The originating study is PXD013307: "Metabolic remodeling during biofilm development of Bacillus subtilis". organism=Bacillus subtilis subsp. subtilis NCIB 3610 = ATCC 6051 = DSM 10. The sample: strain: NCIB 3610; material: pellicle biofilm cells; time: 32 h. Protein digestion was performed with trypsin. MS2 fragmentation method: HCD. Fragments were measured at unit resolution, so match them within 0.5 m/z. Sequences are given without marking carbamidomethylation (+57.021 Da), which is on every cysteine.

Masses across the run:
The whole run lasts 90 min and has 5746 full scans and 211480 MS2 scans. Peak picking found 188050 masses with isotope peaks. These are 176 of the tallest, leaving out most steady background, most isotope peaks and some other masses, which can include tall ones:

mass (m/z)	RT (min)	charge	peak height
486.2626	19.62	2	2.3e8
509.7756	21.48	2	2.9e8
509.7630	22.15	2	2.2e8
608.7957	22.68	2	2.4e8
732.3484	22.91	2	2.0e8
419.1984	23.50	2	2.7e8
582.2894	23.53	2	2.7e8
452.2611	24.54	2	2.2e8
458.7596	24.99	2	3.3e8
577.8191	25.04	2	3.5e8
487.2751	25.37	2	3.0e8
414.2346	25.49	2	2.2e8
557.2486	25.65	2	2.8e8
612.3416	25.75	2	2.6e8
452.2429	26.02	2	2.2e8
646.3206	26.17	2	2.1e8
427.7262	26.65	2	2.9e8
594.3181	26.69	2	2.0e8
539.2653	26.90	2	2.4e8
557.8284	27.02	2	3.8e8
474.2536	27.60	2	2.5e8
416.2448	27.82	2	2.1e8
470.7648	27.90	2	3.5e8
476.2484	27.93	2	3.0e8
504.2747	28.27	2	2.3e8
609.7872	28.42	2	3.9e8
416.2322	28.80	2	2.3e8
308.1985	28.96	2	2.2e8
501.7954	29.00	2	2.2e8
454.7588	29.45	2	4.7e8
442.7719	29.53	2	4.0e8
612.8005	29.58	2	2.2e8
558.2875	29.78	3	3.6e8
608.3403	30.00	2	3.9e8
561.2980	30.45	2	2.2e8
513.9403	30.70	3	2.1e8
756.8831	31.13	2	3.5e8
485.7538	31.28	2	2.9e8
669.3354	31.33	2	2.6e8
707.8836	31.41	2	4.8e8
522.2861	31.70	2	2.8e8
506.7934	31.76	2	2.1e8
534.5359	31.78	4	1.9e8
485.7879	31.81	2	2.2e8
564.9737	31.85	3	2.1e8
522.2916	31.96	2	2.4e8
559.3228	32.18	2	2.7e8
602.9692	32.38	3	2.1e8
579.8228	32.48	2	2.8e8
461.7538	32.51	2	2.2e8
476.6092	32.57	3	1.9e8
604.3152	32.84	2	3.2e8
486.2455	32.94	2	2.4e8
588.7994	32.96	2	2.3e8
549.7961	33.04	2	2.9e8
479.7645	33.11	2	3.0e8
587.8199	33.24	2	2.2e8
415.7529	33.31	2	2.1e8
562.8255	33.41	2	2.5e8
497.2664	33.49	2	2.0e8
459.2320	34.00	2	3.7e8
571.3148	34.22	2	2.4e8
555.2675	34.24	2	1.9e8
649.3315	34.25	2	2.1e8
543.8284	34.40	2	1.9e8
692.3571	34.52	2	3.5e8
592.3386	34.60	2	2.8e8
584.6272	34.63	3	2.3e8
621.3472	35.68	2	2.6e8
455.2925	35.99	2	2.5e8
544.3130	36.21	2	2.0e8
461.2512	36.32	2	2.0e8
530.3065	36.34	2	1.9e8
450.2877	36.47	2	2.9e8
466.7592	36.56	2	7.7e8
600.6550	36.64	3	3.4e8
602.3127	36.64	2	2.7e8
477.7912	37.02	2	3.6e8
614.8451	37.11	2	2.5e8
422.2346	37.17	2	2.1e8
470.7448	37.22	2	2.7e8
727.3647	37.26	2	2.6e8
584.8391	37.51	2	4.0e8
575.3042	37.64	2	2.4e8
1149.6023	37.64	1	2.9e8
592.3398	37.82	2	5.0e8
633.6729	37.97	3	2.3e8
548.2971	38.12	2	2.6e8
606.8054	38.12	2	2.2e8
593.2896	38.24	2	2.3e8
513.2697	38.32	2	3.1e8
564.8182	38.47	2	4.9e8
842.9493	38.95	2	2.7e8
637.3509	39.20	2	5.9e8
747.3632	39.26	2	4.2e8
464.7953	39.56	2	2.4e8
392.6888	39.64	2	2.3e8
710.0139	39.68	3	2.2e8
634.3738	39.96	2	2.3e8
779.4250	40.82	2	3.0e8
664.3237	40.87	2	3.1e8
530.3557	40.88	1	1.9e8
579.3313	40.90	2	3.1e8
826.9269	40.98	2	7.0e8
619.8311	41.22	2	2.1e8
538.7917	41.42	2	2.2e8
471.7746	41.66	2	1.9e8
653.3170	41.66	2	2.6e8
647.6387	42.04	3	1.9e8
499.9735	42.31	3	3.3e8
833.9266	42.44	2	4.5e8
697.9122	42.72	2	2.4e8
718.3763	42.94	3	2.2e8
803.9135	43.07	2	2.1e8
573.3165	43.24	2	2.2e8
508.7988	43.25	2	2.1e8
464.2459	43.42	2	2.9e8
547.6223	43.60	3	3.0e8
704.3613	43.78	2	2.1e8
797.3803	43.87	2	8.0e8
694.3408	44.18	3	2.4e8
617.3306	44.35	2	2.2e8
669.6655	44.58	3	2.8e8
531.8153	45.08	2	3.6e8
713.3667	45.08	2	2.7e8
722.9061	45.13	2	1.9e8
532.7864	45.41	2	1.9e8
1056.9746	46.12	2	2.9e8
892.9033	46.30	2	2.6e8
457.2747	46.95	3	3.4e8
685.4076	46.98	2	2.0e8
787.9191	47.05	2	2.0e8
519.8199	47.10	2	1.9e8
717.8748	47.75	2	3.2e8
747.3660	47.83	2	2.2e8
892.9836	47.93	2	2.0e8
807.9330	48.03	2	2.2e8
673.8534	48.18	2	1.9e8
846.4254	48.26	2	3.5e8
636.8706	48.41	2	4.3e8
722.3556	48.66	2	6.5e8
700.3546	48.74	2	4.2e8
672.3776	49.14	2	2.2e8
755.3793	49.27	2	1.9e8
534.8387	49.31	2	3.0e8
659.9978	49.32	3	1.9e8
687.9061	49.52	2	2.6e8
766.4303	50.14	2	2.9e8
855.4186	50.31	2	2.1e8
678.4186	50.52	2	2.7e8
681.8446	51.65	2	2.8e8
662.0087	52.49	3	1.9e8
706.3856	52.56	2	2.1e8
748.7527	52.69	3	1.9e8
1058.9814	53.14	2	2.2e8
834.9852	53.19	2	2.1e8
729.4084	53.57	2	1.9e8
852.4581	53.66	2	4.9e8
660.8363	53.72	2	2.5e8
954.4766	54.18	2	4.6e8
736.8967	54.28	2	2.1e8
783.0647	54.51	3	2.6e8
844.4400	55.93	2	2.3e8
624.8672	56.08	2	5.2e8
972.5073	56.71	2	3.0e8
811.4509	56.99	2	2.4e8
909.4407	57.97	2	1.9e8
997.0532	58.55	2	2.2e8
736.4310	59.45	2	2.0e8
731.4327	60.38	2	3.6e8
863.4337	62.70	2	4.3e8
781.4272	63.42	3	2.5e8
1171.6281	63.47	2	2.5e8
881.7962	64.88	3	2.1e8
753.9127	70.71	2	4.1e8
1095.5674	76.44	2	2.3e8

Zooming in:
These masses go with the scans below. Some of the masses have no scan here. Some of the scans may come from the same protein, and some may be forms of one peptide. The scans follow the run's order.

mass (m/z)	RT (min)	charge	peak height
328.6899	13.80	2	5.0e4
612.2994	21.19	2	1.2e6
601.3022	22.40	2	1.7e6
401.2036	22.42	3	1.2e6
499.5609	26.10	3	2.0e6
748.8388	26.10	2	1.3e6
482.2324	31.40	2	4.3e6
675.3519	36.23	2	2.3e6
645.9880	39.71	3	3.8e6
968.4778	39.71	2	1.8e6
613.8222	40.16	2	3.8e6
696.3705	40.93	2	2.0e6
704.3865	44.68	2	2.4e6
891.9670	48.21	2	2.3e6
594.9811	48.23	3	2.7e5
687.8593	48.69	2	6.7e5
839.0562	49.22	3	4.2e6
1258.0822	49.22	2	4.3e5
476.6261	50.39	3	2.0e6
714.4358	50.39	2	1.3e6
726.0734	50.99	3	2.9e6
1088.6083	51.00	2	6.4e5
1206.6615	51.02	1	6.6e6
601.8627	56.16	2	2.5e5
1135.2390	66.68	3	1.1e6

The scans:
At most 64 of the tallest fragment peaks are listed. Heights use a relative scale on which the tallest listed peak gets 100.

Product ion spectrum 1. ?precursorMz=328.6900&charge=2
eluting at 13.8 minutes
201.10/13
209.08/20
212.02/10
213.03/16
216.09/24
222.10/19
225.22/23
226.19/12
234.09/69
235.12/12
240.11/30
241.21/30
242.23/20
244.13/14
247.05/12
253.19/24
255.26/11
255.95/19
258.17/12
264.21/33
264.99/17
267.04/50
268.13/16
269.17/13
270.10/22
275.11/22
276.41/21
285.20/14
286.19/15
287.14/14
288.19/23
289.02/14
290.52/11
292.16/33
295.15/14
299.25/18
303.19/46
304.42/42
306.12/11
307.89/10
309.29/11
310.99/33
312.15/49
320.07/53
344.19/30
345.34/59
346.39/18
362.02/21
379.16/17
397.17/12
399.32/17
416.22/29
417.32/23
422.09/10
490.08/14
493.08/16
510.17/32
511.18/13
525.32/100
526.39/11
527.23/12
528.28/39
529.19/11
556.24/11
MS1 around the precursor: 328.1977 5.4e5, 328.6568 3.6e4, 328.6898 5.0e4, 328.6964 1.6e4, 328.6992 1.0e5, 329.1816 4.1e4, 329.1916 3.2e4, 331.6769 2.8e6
Matched peaks: nothing assigned
Peptide matches: unknown

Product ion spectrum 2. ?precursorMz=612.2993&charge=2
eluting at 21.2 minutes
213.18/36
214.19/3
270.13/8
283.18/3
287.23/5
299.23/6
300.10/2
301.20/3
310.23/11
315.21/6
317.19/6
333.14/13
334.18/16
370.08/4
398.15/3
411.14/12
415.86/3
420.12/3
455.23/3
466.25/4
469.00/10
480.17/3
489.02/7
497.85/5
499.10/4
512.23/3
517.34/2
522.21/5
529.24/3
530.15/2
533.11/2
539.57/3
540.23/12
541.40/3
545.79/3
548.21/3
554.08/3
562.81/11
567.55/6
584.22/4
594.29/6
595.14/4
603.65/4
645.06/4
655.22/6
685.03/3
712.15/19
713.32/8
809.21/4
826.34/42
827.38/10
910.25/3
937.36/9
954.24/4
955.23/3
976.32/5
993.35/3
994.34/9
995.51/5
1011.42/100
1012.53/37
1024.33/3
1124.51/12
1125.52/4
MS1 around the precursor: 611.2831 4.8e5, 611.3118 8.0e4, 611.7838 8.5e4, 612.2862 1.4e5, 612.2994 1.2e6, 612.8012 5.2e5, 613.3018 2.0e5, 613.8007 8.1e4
Matched peaks: 310.23: y2 +YK, 411.14: y3 +T, 540.23: y4 +E, 655.22: y5 +D, 712.15: y6 +G, 826.34: y7 +N, 1011.42: y9 +GQ, 1124.51: y10 +L, 562.81: y10²⁺, 213.18: b2 +VL, 270.13: b3 +G, 398.15: b4 +Q, 512.23: b5 +N, 522.21: y4-H2O, 809.21: y7-NH3, 937.36: y8-NH3, 993.35: y9-H2O, 994.34: y9-NH3, 541.40: y4+i, 713.32: y6+i, 827.38: y7+i, 995.51: y9-NH3+i, 1012.53: y9+i, 1125.52: y10+i
Peptide matches:
1) VLGQNGDETYK	99%
Source protein: Putative teichuronic acid biosynthesis glycosyltransferase TuaH (tuaH, O32267)

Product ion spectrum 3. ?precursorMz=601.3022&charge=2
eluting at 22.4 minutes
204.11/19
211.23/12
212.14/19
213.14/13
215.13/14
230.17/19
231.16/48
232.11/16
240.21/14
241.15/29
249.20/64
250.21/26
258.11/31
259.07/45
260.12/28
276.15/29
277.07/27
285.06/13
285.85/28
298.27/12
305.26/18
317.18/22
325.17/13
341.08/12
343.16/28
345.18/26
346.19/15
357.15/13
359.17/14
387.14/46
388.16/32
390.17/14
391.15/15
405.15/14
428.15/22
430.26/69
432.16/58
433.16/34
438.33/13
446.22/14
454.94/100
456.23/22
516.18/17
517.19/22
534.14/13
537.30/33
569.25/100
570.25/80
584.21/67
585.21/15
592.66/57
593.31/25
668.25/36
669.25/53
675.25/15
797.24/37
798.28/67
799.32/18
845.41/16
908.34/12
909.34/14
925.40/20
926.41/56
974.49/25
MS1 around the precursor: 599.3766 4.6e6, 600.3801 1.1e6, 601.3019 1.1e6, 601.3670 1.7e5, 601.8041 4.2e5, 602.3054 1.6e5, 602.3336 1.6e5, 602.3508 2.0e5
Matched peaks: 345.18: y3 +GIR, 432.16: y4 +S, 569.25: y5 +H, 285.06: y5²⁺, 668.25: y6 +V, 797.24: y7 +E, 925.40: y8 +Q, 405.15: b3 +EFQ, 534.14: b4 +E, 908.34: y8-NH3, 259.07: b2-H2O, 387.14: b3-H2O, 516.18: b4-H2O, 517.19: b4-NH3, 249.20: a2
Peptide matches:
1) EFQEVHSGIR	99%
Source protein: Putative teichuronic acid biosynthesis glycosyltransferase TuaH (tuaH, O32267)

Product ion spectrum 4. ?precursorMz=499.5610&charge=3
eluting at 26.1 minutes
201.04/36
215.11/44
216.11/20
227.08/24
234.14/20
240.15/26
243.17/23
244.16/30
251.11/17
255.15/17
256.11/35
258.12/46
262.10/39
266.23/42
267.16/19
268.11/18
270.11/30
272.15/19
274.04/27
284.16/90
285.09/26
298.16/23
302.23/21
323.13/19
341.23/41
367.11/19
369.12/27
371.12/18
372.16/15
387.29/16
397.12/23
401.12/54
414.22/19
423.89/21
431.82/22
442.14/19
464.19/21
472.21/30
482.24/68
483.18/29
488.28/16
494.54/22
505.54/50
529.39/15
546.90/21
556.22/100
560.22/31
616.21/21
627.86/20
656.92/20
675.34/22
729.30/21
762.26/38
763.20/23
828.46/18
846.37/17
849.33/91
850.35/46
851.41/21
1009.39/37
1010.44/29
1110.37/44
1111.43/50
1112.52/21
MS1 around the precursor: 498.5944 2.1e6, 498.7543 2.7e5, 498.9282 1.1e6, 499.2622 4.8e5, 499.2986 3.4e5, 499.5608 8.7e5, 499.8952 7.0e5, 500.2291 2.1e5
Matched peaks: 284.16: y2 +HK, 397.12: y3 +L, 560.22: y4 +Y, 675.34: y5 +D, 762.26: y6 +S, 849.33: y7 +S, 1009.39: y8 +C, 505.54: y8²⁺, 1110.37: y9 +T, 556.22: y9²⁺, 274.04: b3 +ADS, 488.28: b5 +IT, 369.12: b4-H2O, 763.20: y6+i, 850.35: y7+i, 1010.44: y8+i
Peptide matches:
1) ADSITCSSDYLHK	99%
Source protein: Putative teichuronic acid biosynthesis glycosyltransferase TuaH (tuaH, O32267)

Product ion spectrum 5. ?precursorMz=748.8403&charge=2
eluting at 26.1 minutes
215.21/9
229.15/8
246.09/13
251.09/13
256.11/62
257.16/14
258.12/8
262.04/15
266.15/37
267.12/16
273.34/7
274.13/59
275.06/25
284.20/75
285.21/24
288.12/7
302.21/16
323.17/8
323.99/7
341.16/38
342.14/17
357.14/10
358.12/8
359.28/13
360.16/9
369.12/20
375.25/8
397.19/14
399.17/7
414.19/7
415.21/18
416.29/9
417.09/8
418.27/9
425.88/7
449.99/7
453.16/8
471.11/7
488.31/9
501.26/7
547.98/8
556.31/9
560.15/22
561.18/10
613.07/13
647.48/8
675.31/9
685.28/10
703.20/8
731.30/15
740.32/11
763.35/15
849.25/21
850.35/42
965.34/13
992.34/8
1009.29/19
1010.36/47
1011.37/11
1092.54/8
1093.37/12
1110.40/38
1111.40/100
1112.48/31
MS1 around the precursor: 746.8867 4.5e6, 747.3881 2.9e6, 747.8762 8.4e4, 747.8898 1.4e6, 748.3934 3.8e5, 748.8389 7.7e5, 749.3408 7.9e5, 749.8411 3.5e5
Same neutral mass as scan 4, at another charge and at about the same time. The peaks in common include that scan's b5, y2, y3, y4, y5, y7, y8 and y9.
Matched peaks: 284.20: y2 +HK, 397.19: y3 +L, 560.15: y4 +Y, 675.31: y5 +D, 849.25: y7 +SS, 1009.29: y8 +C, 1110.40: y9 +T, 274.13: b3 +ADS, 488.31: b5 +IT, 266.15: y2-H2O, 992.34: y8-NH3, 1093.37: y9-NH3, 256.11: b3-H2O, 369.12: b4-H2O, 471.11: b5-NH3, 246.09: a3, 561.18: y4+i
Peptide matches:
1) ADSITCSSDYLHK	99%
Source protein: Putative teichuronic acid biosynthesis glycosyltransferase TuaH (tuaH, O32267)

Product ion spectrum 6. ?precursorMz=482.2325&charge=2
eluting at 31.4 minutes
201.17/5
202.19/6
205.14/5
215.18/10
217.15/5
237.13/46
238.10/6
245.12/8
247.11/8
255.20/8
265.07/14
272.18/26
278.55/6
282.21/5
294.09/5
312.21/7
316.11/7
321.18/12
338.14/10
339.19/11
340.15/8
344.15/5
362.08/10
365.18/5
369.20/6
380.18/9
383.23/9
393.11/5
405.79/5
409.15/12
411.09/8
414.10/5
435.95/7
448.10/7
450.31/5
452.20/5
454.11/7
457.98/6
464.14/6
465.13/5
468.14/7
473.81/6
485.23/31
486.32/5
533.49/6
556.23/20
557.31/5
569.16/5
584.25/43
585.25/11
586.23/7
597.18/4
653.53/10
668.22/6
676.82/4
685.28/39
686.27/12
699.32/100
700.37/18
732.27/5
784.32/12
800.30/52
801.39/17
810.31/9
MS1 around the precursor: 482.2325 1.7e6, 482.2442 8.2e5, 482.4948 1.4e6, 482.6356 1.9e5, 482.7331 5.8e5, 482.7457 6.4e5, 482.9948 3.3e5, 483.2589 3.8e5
Matched peaks: 338.14: y2 +YR, 485.23: y3 +F, 584.25: y4 +V, 699.32: y5 +D, 800.30: y6 +T, 265.07: b2 +YT, 380.18: b3 +D, 321.18: y2-NH3, 468.14: y3-NH3, 247.11: b2-H2O, 362.08: b3-H2O, 237.13: a2, 486.32: y3+i, 585.25: y4+i, 700.37: y5+i, 801.39: y6+i
Peptide matches:
1) YTDVFYR	99%
Source protein: Putative teichuronic acid biosynthesis glycosyltransferase TuaH (tuaH, O32267)

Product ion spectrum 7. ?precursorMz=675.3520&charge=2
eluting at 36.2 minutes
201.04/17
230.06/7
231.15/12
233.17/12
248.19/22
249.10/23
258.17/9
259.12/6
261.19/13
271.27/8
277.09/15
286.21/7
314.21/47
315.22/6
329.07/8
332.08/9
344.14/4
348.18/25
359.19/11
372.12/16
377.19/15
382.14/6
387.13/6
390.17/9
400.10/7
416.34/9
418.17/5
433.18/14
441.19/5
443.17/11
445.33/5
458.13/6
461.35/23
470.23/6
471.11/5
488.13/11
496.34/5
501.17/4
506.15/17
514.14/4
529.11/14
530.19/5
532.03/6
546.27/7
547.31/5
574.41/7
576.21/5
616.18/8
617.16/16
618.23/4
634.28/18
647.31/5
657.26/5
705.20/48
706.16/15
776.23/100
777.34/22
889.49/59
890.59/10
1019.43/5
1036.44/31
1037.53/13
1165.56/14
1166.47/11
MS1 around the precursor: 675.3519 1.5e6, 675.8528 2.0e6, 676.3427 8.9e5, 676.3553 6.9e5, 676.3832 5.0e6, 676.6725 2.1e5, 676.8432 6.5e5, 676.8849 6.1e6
Matched peaks: 248.19: y2 +TK, 377.19: y3 +E, 506.15: y4 +E, 634.28: y5 +Q, 705.20: y6 +A, 776.23: y7 +A, 889.49: y8 +L, 445.33: y8²⁺, 1036.44: y9 +F, 1165.56: y10 +E, 314.21: b3 +LAE, 461.35: b4 +F, 574.41: b5 +L, 230.06: y2-H2O, 231.15: y2-NH3, 359.19: y3-H2O, 488.13: y4-H2O, 616.18: y5-H2O, 1019.43: y9-NH3, 443.17: b4-H2O, 286.21: a3, 433.18: a4, 546.27: a5, 706.16: y6+i, 777.34: y7+i, 890.59: y8+i, 1037.53: y9+i, 1166.47: y10+i
Peptide matches:
1) LAEFLAAQEETK	99%
Source protein: Putative teichuronic acid biosynthesis glycosyltransferase TuaH (tuaH, O32267)

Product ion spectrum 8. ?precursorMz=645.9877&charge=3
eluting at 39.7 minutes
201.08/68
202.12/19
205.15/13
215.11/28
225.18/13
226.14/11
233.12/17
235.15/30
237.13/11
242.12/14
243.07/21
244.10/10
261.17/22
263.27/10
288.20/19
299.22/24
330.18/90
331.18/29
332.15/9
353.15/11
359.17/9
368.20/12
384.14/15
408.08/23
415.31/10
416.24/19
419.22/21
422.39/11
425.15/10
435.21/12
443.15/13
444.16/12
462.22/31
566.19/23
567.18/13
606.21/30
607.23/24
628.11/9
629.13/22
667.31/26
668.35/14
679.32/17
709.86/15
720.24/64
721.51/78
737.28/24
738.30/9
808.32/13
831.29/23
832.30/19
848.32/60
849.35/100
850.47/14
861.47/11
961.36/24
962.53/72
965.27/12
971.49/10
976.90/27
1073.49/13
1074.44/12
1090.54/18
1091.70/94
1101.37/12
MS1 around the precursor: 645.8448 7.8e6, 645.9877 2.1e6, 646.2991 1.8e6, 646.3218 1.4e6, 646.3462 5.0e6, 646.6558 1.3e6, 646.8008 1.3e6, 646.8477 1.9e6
Matched peaks: 261.17: y2 +NK, 332.15: y3 +A, 679.32: y6 +LFS, 808.32: y7 +E, 971.49: y8 +Y, 237.13: b2 +VH, 737.28: b7, 243.07: y2-H2O, 720.24: b7-NH3, 419.22: y4 or b4-H2O, 566.19: y5 or b5, 629.13: b11²⁺ or y11²⁺, 738.30: b7+i
Peptide matches:
1) VHTVENGVEYELFSANK	99%
Source protein: Putative teichuronic acid biosynthesis glycosyltransferase TuaH (tuaH, O32267)

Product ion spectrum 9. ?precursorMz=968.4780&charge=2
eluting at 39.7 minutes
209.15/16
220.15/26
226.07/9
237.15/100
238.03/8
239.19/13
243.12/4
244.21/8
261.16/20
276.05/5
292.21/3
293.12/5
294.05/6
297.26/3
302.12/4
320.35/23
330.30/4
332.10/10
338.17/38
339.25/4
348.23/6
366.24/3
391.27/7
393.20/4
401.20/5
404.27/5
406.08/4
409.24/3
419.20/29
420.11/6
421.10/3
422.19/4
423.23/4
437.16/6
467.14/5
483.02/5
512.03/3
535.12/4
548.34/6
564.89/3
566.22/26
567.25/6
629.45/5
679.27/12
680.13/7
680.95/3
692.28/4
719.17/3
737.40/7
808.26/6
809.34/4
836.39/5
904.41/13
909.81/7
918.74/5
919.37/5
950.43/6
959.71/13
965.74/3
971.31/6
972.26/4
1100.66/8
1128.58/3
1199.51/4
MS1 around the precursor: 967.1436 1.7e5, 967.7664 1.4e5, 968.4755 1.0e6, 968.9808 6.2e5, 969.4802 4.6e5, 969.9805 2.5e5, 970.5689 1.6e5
Same neutral mass as scan 8, at another charge and at about the same time. The peaks in common include scan 8's b2, b7, y2, y3, y6, y7 and y8.
Matched peaks: 261.16: y2 +NK, 332.10: y3 +A, 679.27: y6 +LFS, 808.26: y7 +E, 971.31: y8 +Y, 1100.66: y9 +E, 1199.51: y10 +V, 237.15: b2 +VH, 338.17: b3 +T, 437.16: b4 +V, 737.40: b7 +ENG, 836.39: b8 +V, 1128.58: b10 +EY, 243.12: y2-H2O, 401.20: y4-H2O, 320.35: b3-H2O, 719.17: b7-H2O, 209.15: a2, 409.24: a4, 419.20: y4 or b4-H2O, 566.22: y5 or b5, 959.71: prec-H2O²⁺, 972.26: y8+i
Peptide matches:
1) VHTVENGVEYELFSANK	99%
Source protein: Putative teichuronic acid biosynthesis glycosyltransferase TuaH (tuaH, O32267)

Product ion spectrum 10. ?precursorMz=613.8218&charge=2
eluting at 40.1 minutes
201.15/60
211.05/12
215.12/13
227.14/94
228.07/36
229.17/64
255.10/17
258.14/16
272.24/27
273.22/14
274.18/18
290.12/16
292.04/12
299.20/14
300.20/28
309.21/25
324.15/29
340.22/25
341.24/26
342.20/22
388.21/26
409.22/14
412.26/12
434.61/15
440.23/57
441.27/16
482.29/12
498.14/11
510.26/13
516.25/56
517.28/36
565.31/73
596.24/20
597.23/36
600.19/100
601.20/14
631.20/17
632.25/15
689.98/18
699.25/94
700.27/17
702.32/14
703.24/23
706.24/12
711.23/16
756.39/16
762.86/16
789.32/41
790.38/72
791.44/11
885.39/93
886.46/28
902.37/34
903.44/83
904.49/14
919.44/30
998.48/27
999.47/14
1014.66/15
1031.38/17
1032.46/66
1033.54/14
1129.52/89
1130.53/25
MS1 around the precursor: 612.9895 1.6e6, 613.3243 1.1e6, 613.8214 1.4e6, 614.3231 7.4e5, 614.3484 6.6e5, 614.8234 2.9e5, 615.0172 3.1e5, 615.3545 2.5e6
Matched peaks: 272.24: y2 +PR, 440.23: y4 +PA, 600.19: y5 +C, 699.25: y6 +V, 885.39: y7 +W, 998.48: y8 +I, 229.17: b2 +EV, 255.10: y2-NH3, 211.05: b2-H2O, 324.15: b3-H2O, 510.26: b4-H2O, 201.15: a2, 441.27: y4+i, 601.20: y5+i, 700.27: y6+i, 886.46: y7+i, 999.47: y8+i
Peptide matches:
1) EVIWVCPAPR	99%
Source protein: Putative teichuronic acid biosynthesis glycosyltransferase TuaH (tuaH, O32267)

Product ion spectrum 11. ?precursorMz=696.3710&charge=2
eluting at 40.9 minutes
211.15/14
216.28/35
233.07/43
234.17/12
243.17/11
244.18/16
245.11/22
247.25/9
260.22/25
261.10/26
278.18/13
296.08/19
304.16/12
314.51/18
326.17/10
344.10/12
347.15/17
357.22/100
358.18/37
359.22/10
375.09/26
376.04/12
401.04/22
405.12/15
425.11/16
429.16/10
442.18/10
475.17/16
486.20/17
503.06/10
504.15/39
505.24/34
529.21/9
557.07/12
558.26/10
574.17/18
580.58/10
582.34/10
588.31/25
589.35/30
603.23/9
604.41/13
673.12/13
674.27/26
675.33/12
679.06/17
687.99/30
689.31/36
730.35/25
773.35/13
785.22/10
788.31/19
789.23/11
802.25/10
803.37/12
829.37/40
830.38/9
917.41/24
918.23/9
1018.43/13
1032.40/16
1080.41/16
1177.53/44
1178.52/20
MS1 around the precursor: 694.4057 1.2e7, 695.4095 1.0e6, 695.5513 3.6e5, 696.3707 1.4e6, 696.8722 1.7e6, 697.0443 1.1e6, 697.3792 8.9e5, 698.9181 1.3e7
Matched peaks: 260.22: y2 +LK, 357.22: y3 +P, 504.15: y4 +F, 603.23: y5 +V, 674.27: y6 +A, 216.28: b2 +QS, 243.17: y2-NH3, 486.20: y4-H2O, 296.08: b3-NH3, 1018.43: b9-NH3, 675.33: y6+i
Peptide matches:
1) QSPYNQAVFPLK	99%
Source protein: Putative teichuronic acid biosynthesis glycosyltransferase TuaH (tuaH, O32267)

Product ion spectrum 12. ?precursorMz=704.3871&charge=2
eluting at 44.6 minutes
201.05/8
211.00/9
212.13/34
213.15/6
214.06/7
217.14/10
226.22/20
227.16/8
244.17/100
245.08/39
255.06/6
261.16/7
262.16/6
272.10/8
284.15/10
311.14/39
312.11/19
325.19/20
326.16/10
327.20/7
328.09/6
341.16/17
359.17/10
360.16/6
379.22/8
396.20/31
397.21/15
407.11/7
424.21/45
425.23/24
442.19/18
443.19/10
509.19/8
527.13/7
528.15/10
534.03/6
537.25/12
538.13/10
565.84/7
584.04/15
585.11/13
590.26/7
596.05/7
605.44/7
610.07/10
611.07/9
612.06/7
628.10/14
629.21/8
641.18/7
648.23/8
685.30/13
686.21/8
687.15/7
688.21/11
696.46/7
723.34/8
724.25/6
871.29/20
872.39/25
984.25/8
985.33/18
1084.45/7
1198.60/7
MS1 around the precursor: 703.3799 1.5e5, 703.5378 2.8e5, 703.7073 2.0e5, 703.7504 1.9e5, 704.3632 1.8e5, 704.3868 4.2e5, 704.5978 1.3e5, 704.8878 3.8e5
Matched peaks: 244.17: y2 +PK, 359.17: y3 +D, 527.13: y5 +PA, 685.30: y7 +TG, 871.29: y8 +W, 211.00: b2 +LP, 325.19: b3 +N, 424.21: b4 +V, 537.25: b5 +I, 723.34: b6 +W, 341.16: y3-H2O, 509.19: y5-H2O, 590.26: y11-H2O²⁺, 407.11: b4-NH3, 396.20: a4
Peptide matches:
1) LPNVIWTGPADPK	99%
Source protein: Putative teichuronic acid biosynthesis glycosyltransferase TuaH (tuaH, O32267)

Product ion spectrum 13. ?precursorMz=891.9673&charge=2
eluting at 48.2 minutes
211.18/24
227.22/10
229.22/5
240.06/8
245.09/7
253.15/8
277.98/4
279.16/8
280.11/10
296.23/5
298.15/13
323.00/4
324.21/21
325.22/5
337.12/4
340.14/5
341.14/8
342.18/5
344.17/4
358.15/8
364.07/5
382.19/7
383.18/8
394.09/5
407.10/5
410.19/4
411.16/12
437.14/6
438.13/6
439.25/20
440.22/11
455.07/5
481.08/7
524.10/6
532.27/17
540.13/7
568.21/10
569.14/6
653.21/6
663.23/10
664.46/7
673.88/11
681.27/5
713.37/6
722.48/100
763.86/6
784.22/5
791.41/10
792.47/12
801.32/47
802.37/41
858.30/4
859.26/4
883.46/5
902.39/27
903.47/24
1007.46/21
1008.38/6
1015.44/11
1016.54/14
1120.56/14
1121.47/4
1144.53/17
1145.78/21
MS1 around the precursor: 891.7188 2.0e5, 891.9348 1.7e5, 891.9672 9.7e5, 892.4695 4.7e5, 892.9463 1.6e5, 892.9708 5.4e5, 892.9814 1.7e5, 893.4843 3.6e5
Matched peaks: 801.32: y8, 902.39: y9 +T, 1015.44: y10 +L, 1144.53: y11 +E, 298.15: b3 +LSP, 411.16: b4 +L, 344.17: y3-NH3, 784.22: y8-NH3, 280.11: b3-H2O, 383.18: a4
Peptide matches:
1) LSPLLDELTPASANGER	90%
Source protein: Putative teichuronic acid biosynthesis glycosyltransferase TuaH (tuaH, O32267)

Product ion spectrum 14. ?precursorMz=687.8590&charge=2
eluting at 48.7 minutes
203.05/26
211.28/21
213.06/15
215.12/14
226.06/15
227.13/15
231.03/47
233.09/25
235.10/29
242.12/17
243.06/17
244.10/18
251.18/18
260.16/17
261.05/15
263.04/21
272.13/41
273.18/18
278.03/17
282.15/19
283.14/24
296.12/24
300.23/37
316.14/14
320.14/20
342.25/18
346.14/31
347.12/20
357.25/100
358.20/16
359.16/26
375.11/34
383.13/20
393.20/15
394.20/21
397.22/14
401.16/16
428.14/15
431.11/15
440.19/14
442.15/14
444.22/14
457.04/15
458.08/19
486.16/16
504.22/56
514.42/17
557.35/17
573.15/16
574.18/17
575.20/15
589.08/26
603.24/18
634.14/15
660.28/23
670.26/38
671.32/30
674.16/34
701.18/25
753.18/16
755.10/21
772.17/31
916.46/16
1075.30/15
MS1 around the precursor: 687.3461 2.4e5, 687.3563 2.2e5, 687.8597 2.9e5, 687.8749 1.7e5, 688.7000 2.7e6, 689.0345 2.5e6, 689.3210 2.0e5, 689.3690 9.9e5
Relative to scan 11, the neutral mass is about 17.02 Da lighter. Recurring here: scan 11's y2, y3, y4, y5 and y6.
Matched peaks: 260.16: y2 +LK, 357.25: y3 +P, 504.22: y4 +F, 603.24: y5 +V, 674.16: y6 +A, 916.46: y8 +NQ, 296.12: b3 +[Gln->pyro-Glu]-QSP, 573.15: b5 +YN, 701.18: b6 +Q, 772.17: b7 +A, 242.12: y2-H2O, 486.16: y4-H2O, 278.03: b3-H2O, 442.15: b4-NH3, 431.11: a4, 358.20: y3+i
Peptide matches:
1) [Gln->pyro-Glu]-QSPYNQAVFPLK	99%
Source protein: Putative teichuronic acid biosynthesis glycosyltransferase TuaH (tuaH, O32267)

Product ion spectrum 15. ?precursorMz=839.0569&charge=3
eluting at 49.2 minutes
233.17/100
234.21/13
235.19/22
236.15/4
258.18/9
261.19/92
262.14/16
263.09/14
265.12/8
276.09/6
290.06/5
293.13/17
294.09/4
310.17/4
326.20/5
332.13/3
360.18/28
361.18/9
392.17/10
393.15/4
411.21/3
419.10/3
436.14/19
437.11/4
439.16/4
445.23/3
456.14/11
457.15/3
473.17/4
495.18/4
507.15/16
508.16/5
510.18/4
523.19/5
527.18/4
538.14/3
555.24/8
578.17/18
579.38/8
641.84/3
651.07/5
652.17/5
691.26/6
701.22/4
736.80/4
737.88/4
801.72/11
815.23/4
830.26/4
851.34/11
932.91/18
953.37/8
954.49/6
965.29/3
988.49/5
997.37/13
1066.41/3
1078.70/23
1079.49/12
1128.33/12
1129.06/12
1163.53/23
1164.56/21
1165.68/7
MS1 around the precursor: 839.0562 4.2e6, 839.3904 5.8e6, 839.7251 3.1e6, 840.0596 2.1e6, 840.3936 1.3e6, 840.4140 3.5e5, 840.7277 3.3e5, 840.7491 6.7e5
Matched peaks: 276.09: y2 +EK, 436.14: y3 +C, 507.15: y4 +A, 578.17: y5 +A, 691.26: y6 +I, 953.37: y8 +DF, 1066.41: y9 +I, 1163.53: y10 +P, 736.80: y13²⁺ +GDH, 801.72: y14²⁺ +E, 851.34: y15²⁺ +V, 932.91: y16²⁺ +Y, 997.37: y17²⁺ +E, 1078.70: y18²⁺ +Y, 1128.33: y19²⁺ +V, 261.19: b2 +PY, 360.18: b3 +V, 523.19: b4 +Y, 815.23: b6 +EY, 258.18: y2-H2O, 419.10: y3-NH3, 233.17: a2, 332.13: a3, 495.18: a4, 361.18: b3+i, 437.11: y3+i, 508.16: y4+i, 954.49: y8+i, 1164.56: y10+i
Peptide matches:
1) PYVYEYVEGDHPIDFIAACEK	99%
Source protein: Putative teichuronic acid biosynthesis glycosyltransferase TuaH (tuaH, O32267)

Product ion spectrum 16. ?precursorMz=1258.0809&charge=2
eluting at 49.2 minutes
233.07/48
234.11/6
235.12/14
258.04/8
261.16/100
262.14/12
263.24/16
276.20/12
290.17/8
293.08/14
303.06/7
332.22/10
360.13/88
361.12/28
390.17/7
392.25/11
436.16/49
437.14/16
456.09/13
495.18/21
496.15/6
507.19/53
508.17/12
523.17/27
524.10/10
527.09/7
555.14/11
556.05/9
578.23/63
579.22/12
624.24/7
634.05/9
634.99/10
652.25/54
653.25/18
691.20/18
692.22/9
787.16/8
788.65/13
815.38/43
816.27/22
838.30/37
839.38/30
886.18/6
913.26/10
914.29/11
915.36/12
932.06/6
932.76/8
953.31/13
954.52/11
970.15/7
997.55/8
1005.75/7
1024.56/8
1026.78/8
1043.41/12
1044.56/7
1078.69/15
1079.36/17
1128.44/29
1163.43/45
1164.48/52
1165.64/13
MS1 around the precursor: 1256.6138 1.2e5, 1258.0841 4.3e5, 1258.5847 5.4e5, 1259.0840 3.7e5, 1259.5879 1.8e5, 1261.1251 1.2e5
Same neutral mass as scan 15, in a different charge state and at about the same time. The peaks in common include that scan's y2, y3, y4, y5, y6, y8, y10 and y18²⁺.
Matched peaks: 276.20: y2 +EK, 436.16: y3 +C, 507.19: y4 +A, 578.23: y5 +A, 691.20: y6 +I, 838.30: y7 +F, 953.31: y8 +D, 1163.43: y10 +PI, 1078.69: y18²⁺, 261.16: b2 +PY, 360.13: b3 +V, 523.17: b4 +Y, 652.25: b5 +E, 815.38: b6 +Y, 914.29: b7 +V, 1043.41: b8 +E, 233.07: a2, 332.22: a3, 495.18: a4, 624.24: a5, 361.12: b3+i, 437.14: y3+i, 508.17: y4+i, 524.10: b4+i, 579.22: y5+i, 653.25: b5+i, 692.22: y6+i, 816.27: b6+i, 1044.56: b8+i
Peptide matches:
1) PYVYEYVEGDHPIDFIAACEK	99%
Source protein: Putative teichuronic acid biosynthesis glycosyltransferase TuaH (tuaH, O32267)

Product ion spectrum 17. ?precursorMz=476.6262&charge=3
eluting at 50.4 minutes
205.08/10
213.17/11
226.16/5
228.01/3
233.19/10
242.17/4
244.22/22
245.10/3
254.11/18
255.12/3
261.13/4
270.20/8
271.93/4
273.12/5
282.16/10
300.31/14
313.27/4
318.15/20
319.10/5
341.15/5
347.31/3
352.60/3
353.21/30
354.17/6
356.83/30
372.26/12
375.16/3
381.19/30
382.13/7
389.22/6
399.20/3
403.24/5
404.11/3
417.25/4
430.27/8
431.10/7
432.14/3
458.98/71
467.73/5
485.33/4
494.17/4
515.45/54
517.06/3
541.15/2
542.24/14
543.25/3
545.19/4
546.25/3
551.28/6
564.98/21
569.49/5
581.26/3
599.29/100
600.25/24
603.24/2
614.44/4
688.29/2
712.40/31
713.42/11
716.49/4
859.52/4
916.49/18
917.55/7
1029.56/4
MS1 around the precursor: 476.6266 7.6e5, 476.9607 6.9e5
Matched peaks: 244.22: y2 +PK, 372.26: y3 +K, 485.33: y4 +I, 542.24: y5 +G, 599.29: y6 +G, 712.40: y7 +I, 356.83: y7²⁺, 859.52: y8 +F, 430.27: y8²⁺, 916.49: y9 +G, 458.98: y9²⁺, 1029.56: y10 +L, 515.45: y10²⁺, 564.98: y11²⁺ +V, 399.20: b4, 716.49: b7 +LGF, 282.16: b3-H2O, 381.19: b4-H2O, 551.28: b6-H2O, 300.31: y6²⁺ or b3, 382.13: b4-H2O+i, 543.25: y5+i, 600.25: y6+i, 713.42: y7+i, 917.55: y9+i
Peptide matches:
1) EGIVLGFIGGIKPK	99%
Source protein: Putative teichuronic acid biosynthesis glycosyltransferase TuaH (tuaH, O32267)

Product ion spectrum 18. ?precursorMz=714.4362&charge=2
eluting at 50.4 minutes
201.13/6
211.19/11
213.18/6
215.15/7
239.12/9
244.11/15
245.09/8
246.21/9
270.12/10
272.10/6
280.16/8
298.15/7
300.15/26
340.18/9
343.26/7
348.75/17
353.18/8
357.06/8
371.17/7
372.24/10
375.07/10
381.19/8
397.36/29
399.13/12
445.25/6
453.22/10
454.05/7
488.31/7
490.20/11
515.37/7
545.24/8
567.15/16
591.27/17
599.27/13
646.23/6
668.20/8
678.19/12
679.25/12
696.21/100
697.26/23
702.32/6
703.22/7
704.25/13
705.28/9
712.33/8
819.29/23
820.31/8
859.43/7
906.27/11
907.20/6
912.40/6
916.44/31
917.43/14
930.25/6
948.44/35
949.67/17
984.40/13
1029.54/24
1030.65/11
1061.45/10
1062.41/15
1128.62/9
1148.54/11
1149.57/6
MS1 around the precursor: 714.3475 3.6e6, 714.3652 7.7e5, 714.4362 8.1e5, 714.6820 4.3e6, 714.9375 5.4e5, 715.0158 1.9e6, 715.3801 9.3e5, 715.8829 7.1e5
The same neutral mass as scan 17, at another charge and at about the same time. Recurring here: that scan's y2, y3, y6, y7, y8, y9, y10 and y10²⁺.
Matched peaks: 244.11: y2 +PK, 372.24: y3 +K, 599.27: y6 +GGI, 712.33: y7 +I, 859.43: y8 +F, 916.44: y9 +G, 1029.54: y10 +L, 515.37: y10²⁺, 1128.62: y11 +V, 300.15: b3 +EGI, 399.13: b4 +V, 381.19: b4-H2O, 272.10: a3, 371.17: a4, 917.43: y9+i, 1030.65: y10+i
Peptide matches:
1) EGIVLGFIGGIKPK	99%
Source protein: Putative teichuronic acid biosynthesis glycosyltransferase TuaH (tuaH, O32267)

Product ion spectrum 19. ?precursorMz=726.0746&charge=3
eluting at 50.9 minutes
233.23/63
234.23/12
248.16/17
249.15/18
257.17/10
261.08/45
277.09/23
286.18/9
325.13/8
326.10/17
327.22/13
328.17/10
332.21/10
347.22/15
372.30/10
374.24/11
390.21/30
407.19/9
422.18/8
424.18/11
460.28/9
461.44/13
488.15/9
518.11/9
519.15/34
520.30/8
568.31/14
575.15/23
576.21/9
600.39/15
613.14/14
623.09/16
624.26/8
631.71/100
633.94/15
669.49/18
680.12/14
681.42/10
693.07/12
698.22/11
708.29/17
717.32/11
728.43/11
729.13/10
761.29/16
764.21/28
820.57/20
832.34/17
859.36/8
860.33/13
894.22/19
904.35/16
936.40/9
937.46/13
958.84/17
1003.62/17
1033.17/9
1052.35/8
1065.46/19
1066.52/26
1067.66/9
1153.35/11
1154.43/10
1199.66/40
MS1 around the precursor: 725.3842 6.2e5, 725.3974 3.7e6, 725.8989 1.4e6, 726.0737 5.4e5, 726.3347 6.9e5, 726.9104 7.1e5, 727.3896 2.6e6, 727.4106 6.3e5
Matched peaks: 422.18: y4, 519.15: y5 +P, 904.35: y9, 1003.62: y10 +V, 1199.66: y12 +PV, 600.39: y12²⁺, 693.07: y14²⁺ +GK, 894.22: y18²⁺, 958.84: y19²⁺ +E, 261.08: b2 +LF, 390.21: b3 +E, 233.23: a2, 728.43: y15²⁺ or y7-H2O, 820.57: y17²⁺ or b16-H2O²⁺, 520.30: y5+i
Peptide matches:
1) LFEFLAAGKPVVGTNLPSTSK	99%
Source protein: Putative teichuronic acid biosynthesis glycosyltransferase TuaH (tuaH, O32267)

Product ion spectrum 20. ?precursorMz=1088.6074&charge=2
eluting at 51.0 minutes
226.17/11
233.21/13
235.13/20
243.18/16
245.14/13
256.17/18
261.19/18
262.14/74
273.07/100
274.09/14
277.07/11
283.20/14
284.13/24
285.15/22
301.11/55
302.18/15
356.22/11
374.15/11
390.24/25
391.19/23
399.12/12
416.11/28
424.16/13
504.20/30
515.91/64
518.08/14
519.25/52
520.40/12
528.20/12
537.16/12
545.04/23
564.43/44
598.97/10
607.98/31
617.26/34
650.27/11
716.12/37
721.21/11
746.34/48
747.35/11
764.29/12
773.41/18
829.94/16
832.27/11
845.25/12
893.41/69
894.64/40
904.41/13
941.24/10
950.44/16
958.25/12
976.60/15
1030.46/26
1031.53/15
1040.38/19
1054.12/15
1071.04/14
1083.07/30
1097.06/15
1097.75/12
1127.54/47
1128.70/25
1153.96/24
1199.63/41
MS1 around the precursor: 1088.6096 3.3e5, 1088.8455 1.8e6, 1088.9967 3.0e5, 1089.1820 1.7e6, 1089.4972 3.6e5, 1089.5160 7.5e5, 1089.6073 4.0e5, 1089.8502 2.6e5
The same neutral mass as scan 19, in a different charge state and at about the same time. The peaks in common include scan 19's b2, b3, y5, y9 and y12.
Matched peaks: 519.25: y5, 746.34: y7 +NL, 904.41: y9 +GT, 1199.63: y12 +PVV, 261.19: b2 +LF, 390.24: b3 +E, 537.16: b4 +F, 650.27: b5 +L, 721.21: b6 +A, 716.12: b14²⁺, 243.18: b2-H2O, 233.21: a2, 520.40: y5+i, 747.35: y7+i
Peptide matches:
1) LFEFLAAGKPVVGTNLPSTSK	99%
Source protein: Putative teichuronic acid biosynthesis glycosyltransferase TuaH (tuaH, O32267)

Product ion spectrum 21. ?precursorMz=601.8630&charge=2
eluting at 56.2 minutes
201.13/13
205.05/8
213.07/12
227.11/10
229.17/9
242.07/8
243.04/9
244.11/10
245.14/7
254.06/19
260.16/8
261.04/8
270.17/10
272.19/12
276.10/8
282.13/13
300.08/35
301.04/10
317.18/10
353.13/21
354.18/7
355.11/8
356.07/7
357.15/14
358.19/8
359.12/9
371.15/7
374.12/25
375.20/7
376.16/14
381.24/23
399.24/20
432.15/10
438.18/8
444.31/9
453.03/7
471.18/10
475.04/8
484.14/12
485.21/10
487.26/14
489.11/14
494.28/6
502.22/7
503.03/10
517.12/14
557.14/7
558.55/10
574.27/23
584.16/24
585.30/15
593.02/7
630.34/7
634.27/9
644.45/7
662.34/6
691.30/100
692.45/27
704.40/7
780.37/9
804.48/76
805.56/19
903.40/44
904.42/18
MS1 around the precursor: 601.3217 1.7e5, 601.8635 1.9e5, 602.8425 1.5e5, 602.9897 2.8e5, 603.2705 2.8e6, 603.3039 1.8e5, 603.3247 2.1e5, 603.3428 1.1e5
Against scan 17, the neutral mass is about 225.15 Da lighter. Shared peaks include that scan's b4. Moved by the same mass: that scan's y4 to 260.16 (y2 here), y5 to 317.18 (y3 here), y6 to 374.12 (y4 here), y7 to 487.26 (y5 here), y8 to 634.27 (y6 here).
Matched peaks: 260.16: y2 +IK, 317.18: y3 +G, 374.12: y4 +G, 487.26: y5 +I, 634.27: y6 +F, 691.30: y7 +G, 804.48: y8 +L, 903.40: y9 +V, 300.08: b3 +EGI, 399.24: b4 +V, 242.07: y2-H2O, 357.15: y4-NH3, 282.13: b3-H2O, 381.24: b4-H2O, 494.28: b5-H2O, 272.19: a3, 371.15: a4, 593.02: prec-H2O²⁺, 375.20: y4+i, 692.45: y7+i, 805.56: y8+i, 904.42: y9+i
Peptide matches:
1) EGIVLGFIGGIK	99%
Source protein: Putative teichuronic acid biosynthesis glycosyltransferase TuaH (tuaH, O32267)

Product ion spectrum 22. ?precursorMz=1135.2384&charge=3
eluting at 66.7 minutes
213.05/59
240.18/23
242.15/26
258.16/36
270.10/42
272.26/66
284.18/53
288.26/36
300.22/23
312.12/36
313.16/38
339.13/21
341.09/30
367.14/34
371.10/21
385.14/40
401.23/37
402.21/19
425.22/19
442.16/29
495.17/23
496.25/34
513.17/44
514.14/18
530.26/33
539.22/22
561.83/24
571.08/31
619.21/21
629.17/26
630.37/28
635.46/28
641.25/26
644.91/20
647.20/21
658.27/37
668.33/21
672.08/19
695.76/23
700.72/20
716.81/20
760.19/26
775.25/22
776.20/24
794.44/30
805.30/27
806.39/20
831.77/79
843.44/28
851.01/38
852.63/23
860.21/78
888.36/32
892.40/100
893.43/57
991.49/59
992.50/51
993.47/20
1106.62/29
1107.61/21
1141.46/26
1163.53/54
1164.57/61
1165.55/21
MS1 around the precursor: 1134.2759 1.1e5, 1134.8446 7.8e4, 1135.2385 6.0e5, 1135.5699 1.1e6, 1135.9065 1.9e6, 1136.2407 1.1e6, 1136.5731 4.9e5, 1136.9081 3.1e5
Matched peaks: 288.26: y2 +LR, 401.23: y3 +L, 530.26: y4 +E, 658.27: y5 +Q, 805.30: y6 +F, 892.40: y7 +S, 991.49: y8 +V, 1106.62: y9 +D, 1163.53: y10 +G, 831.77: y15²⁺, 860.21: y16²⁺ +G, 385.14: b4, 513.17: b5 +Q, 641.25: b6 +K, 700.72: b12²⁺, 843.44: b14²⁺ +WV, 270.10: y2-H2O, 367.14: b4-H2O, 495.17: b5-H2O, 496.25: y8²⁺ or b5-NH3, 514.14: b5+i, 893.43: y7+i, 1107.61: y9+i
Peptide matches:
1) EAALQKPDWTFLWVGPDATNGDVSFQELLR	99%
Source protein: Putative teichuronic acid biosynthesis glycosyltransferase TuaH (tuaH, O32267)

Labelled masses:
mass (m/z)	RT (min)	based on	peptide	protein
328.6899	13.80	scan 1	unlabelled	-
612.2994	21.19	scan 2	VLGQNGDETYK	tuaH
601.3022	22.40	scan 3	EFQEVHSGIR	tuaH
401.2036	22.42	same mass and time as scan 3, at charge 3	EFQEVHSGIR	tuaH
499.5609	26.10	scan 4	ADSITCSSDYLHK	tuaH
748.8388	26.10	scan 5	ADSITCSSDYLHK	tuaH
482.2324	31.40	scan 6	YTDVFYR	tuaH
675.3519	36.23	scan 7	LAEFLAAQEETK	tuaH
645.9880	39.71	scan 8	VHTVENGVEYELFSANK	tuaH
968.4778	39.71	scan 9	VHTVENGVEYELFSANK	tuaH
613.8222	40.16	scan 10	EVIWVCPAPR	tuaH
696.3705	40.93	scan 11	QSPYNQAVFPLK	tuaH
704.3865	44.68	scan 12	LPNVIWTGPADPK	tuaH
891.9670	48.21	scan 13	LSPLLDELTPASANGER	tuaH
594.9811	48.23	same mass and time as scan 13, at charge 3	LSPLLDELTPASANGER	tuaH
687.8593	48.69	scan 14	[Gln->pyro-Glu]-QSPYNQAVFPLK	tuaH
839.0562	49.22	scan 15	PYVYEYVEGDHPIDFIAACEK	tuaH
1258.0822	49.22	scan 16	PYVYEYVEGDHPIDFIAACEK	tuaH
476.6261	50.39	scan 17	EGIVLGFIGGIKPK	tuaH
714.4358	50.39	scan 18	EGIVLGFIGGIKPK	tuaH
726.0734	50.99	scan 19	LFEFLAAGKPVVGTNLPSTSK	tuaH
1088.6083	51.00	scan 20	LFEFLAAGKPVVGTNLPSTSK	tuaH
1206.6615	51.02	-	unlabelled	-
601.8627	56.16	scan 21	EGIVLGFIGGIK	tuaH
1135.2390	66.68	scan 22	EAALQKPDWTFLWVGPDATNGDVSFQELLR	tuaH

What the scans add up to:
- Scans 2, 3, 4, 5, 6, 7, 8, 9, 10, 11, 12, 13, 14, 15, 16, 17, 18, 19, 20, 21 and 22: 15 peptides of Putative teichuronic acid biosynthesis glycosyltransferase TuaH (tuaH, O32267). These scans cover residues 29-50, 55-64, 82-88, 91-107, 167-179, 192-208, 220-233, 241-283, 301-333 and 337-368 of its 397 residues.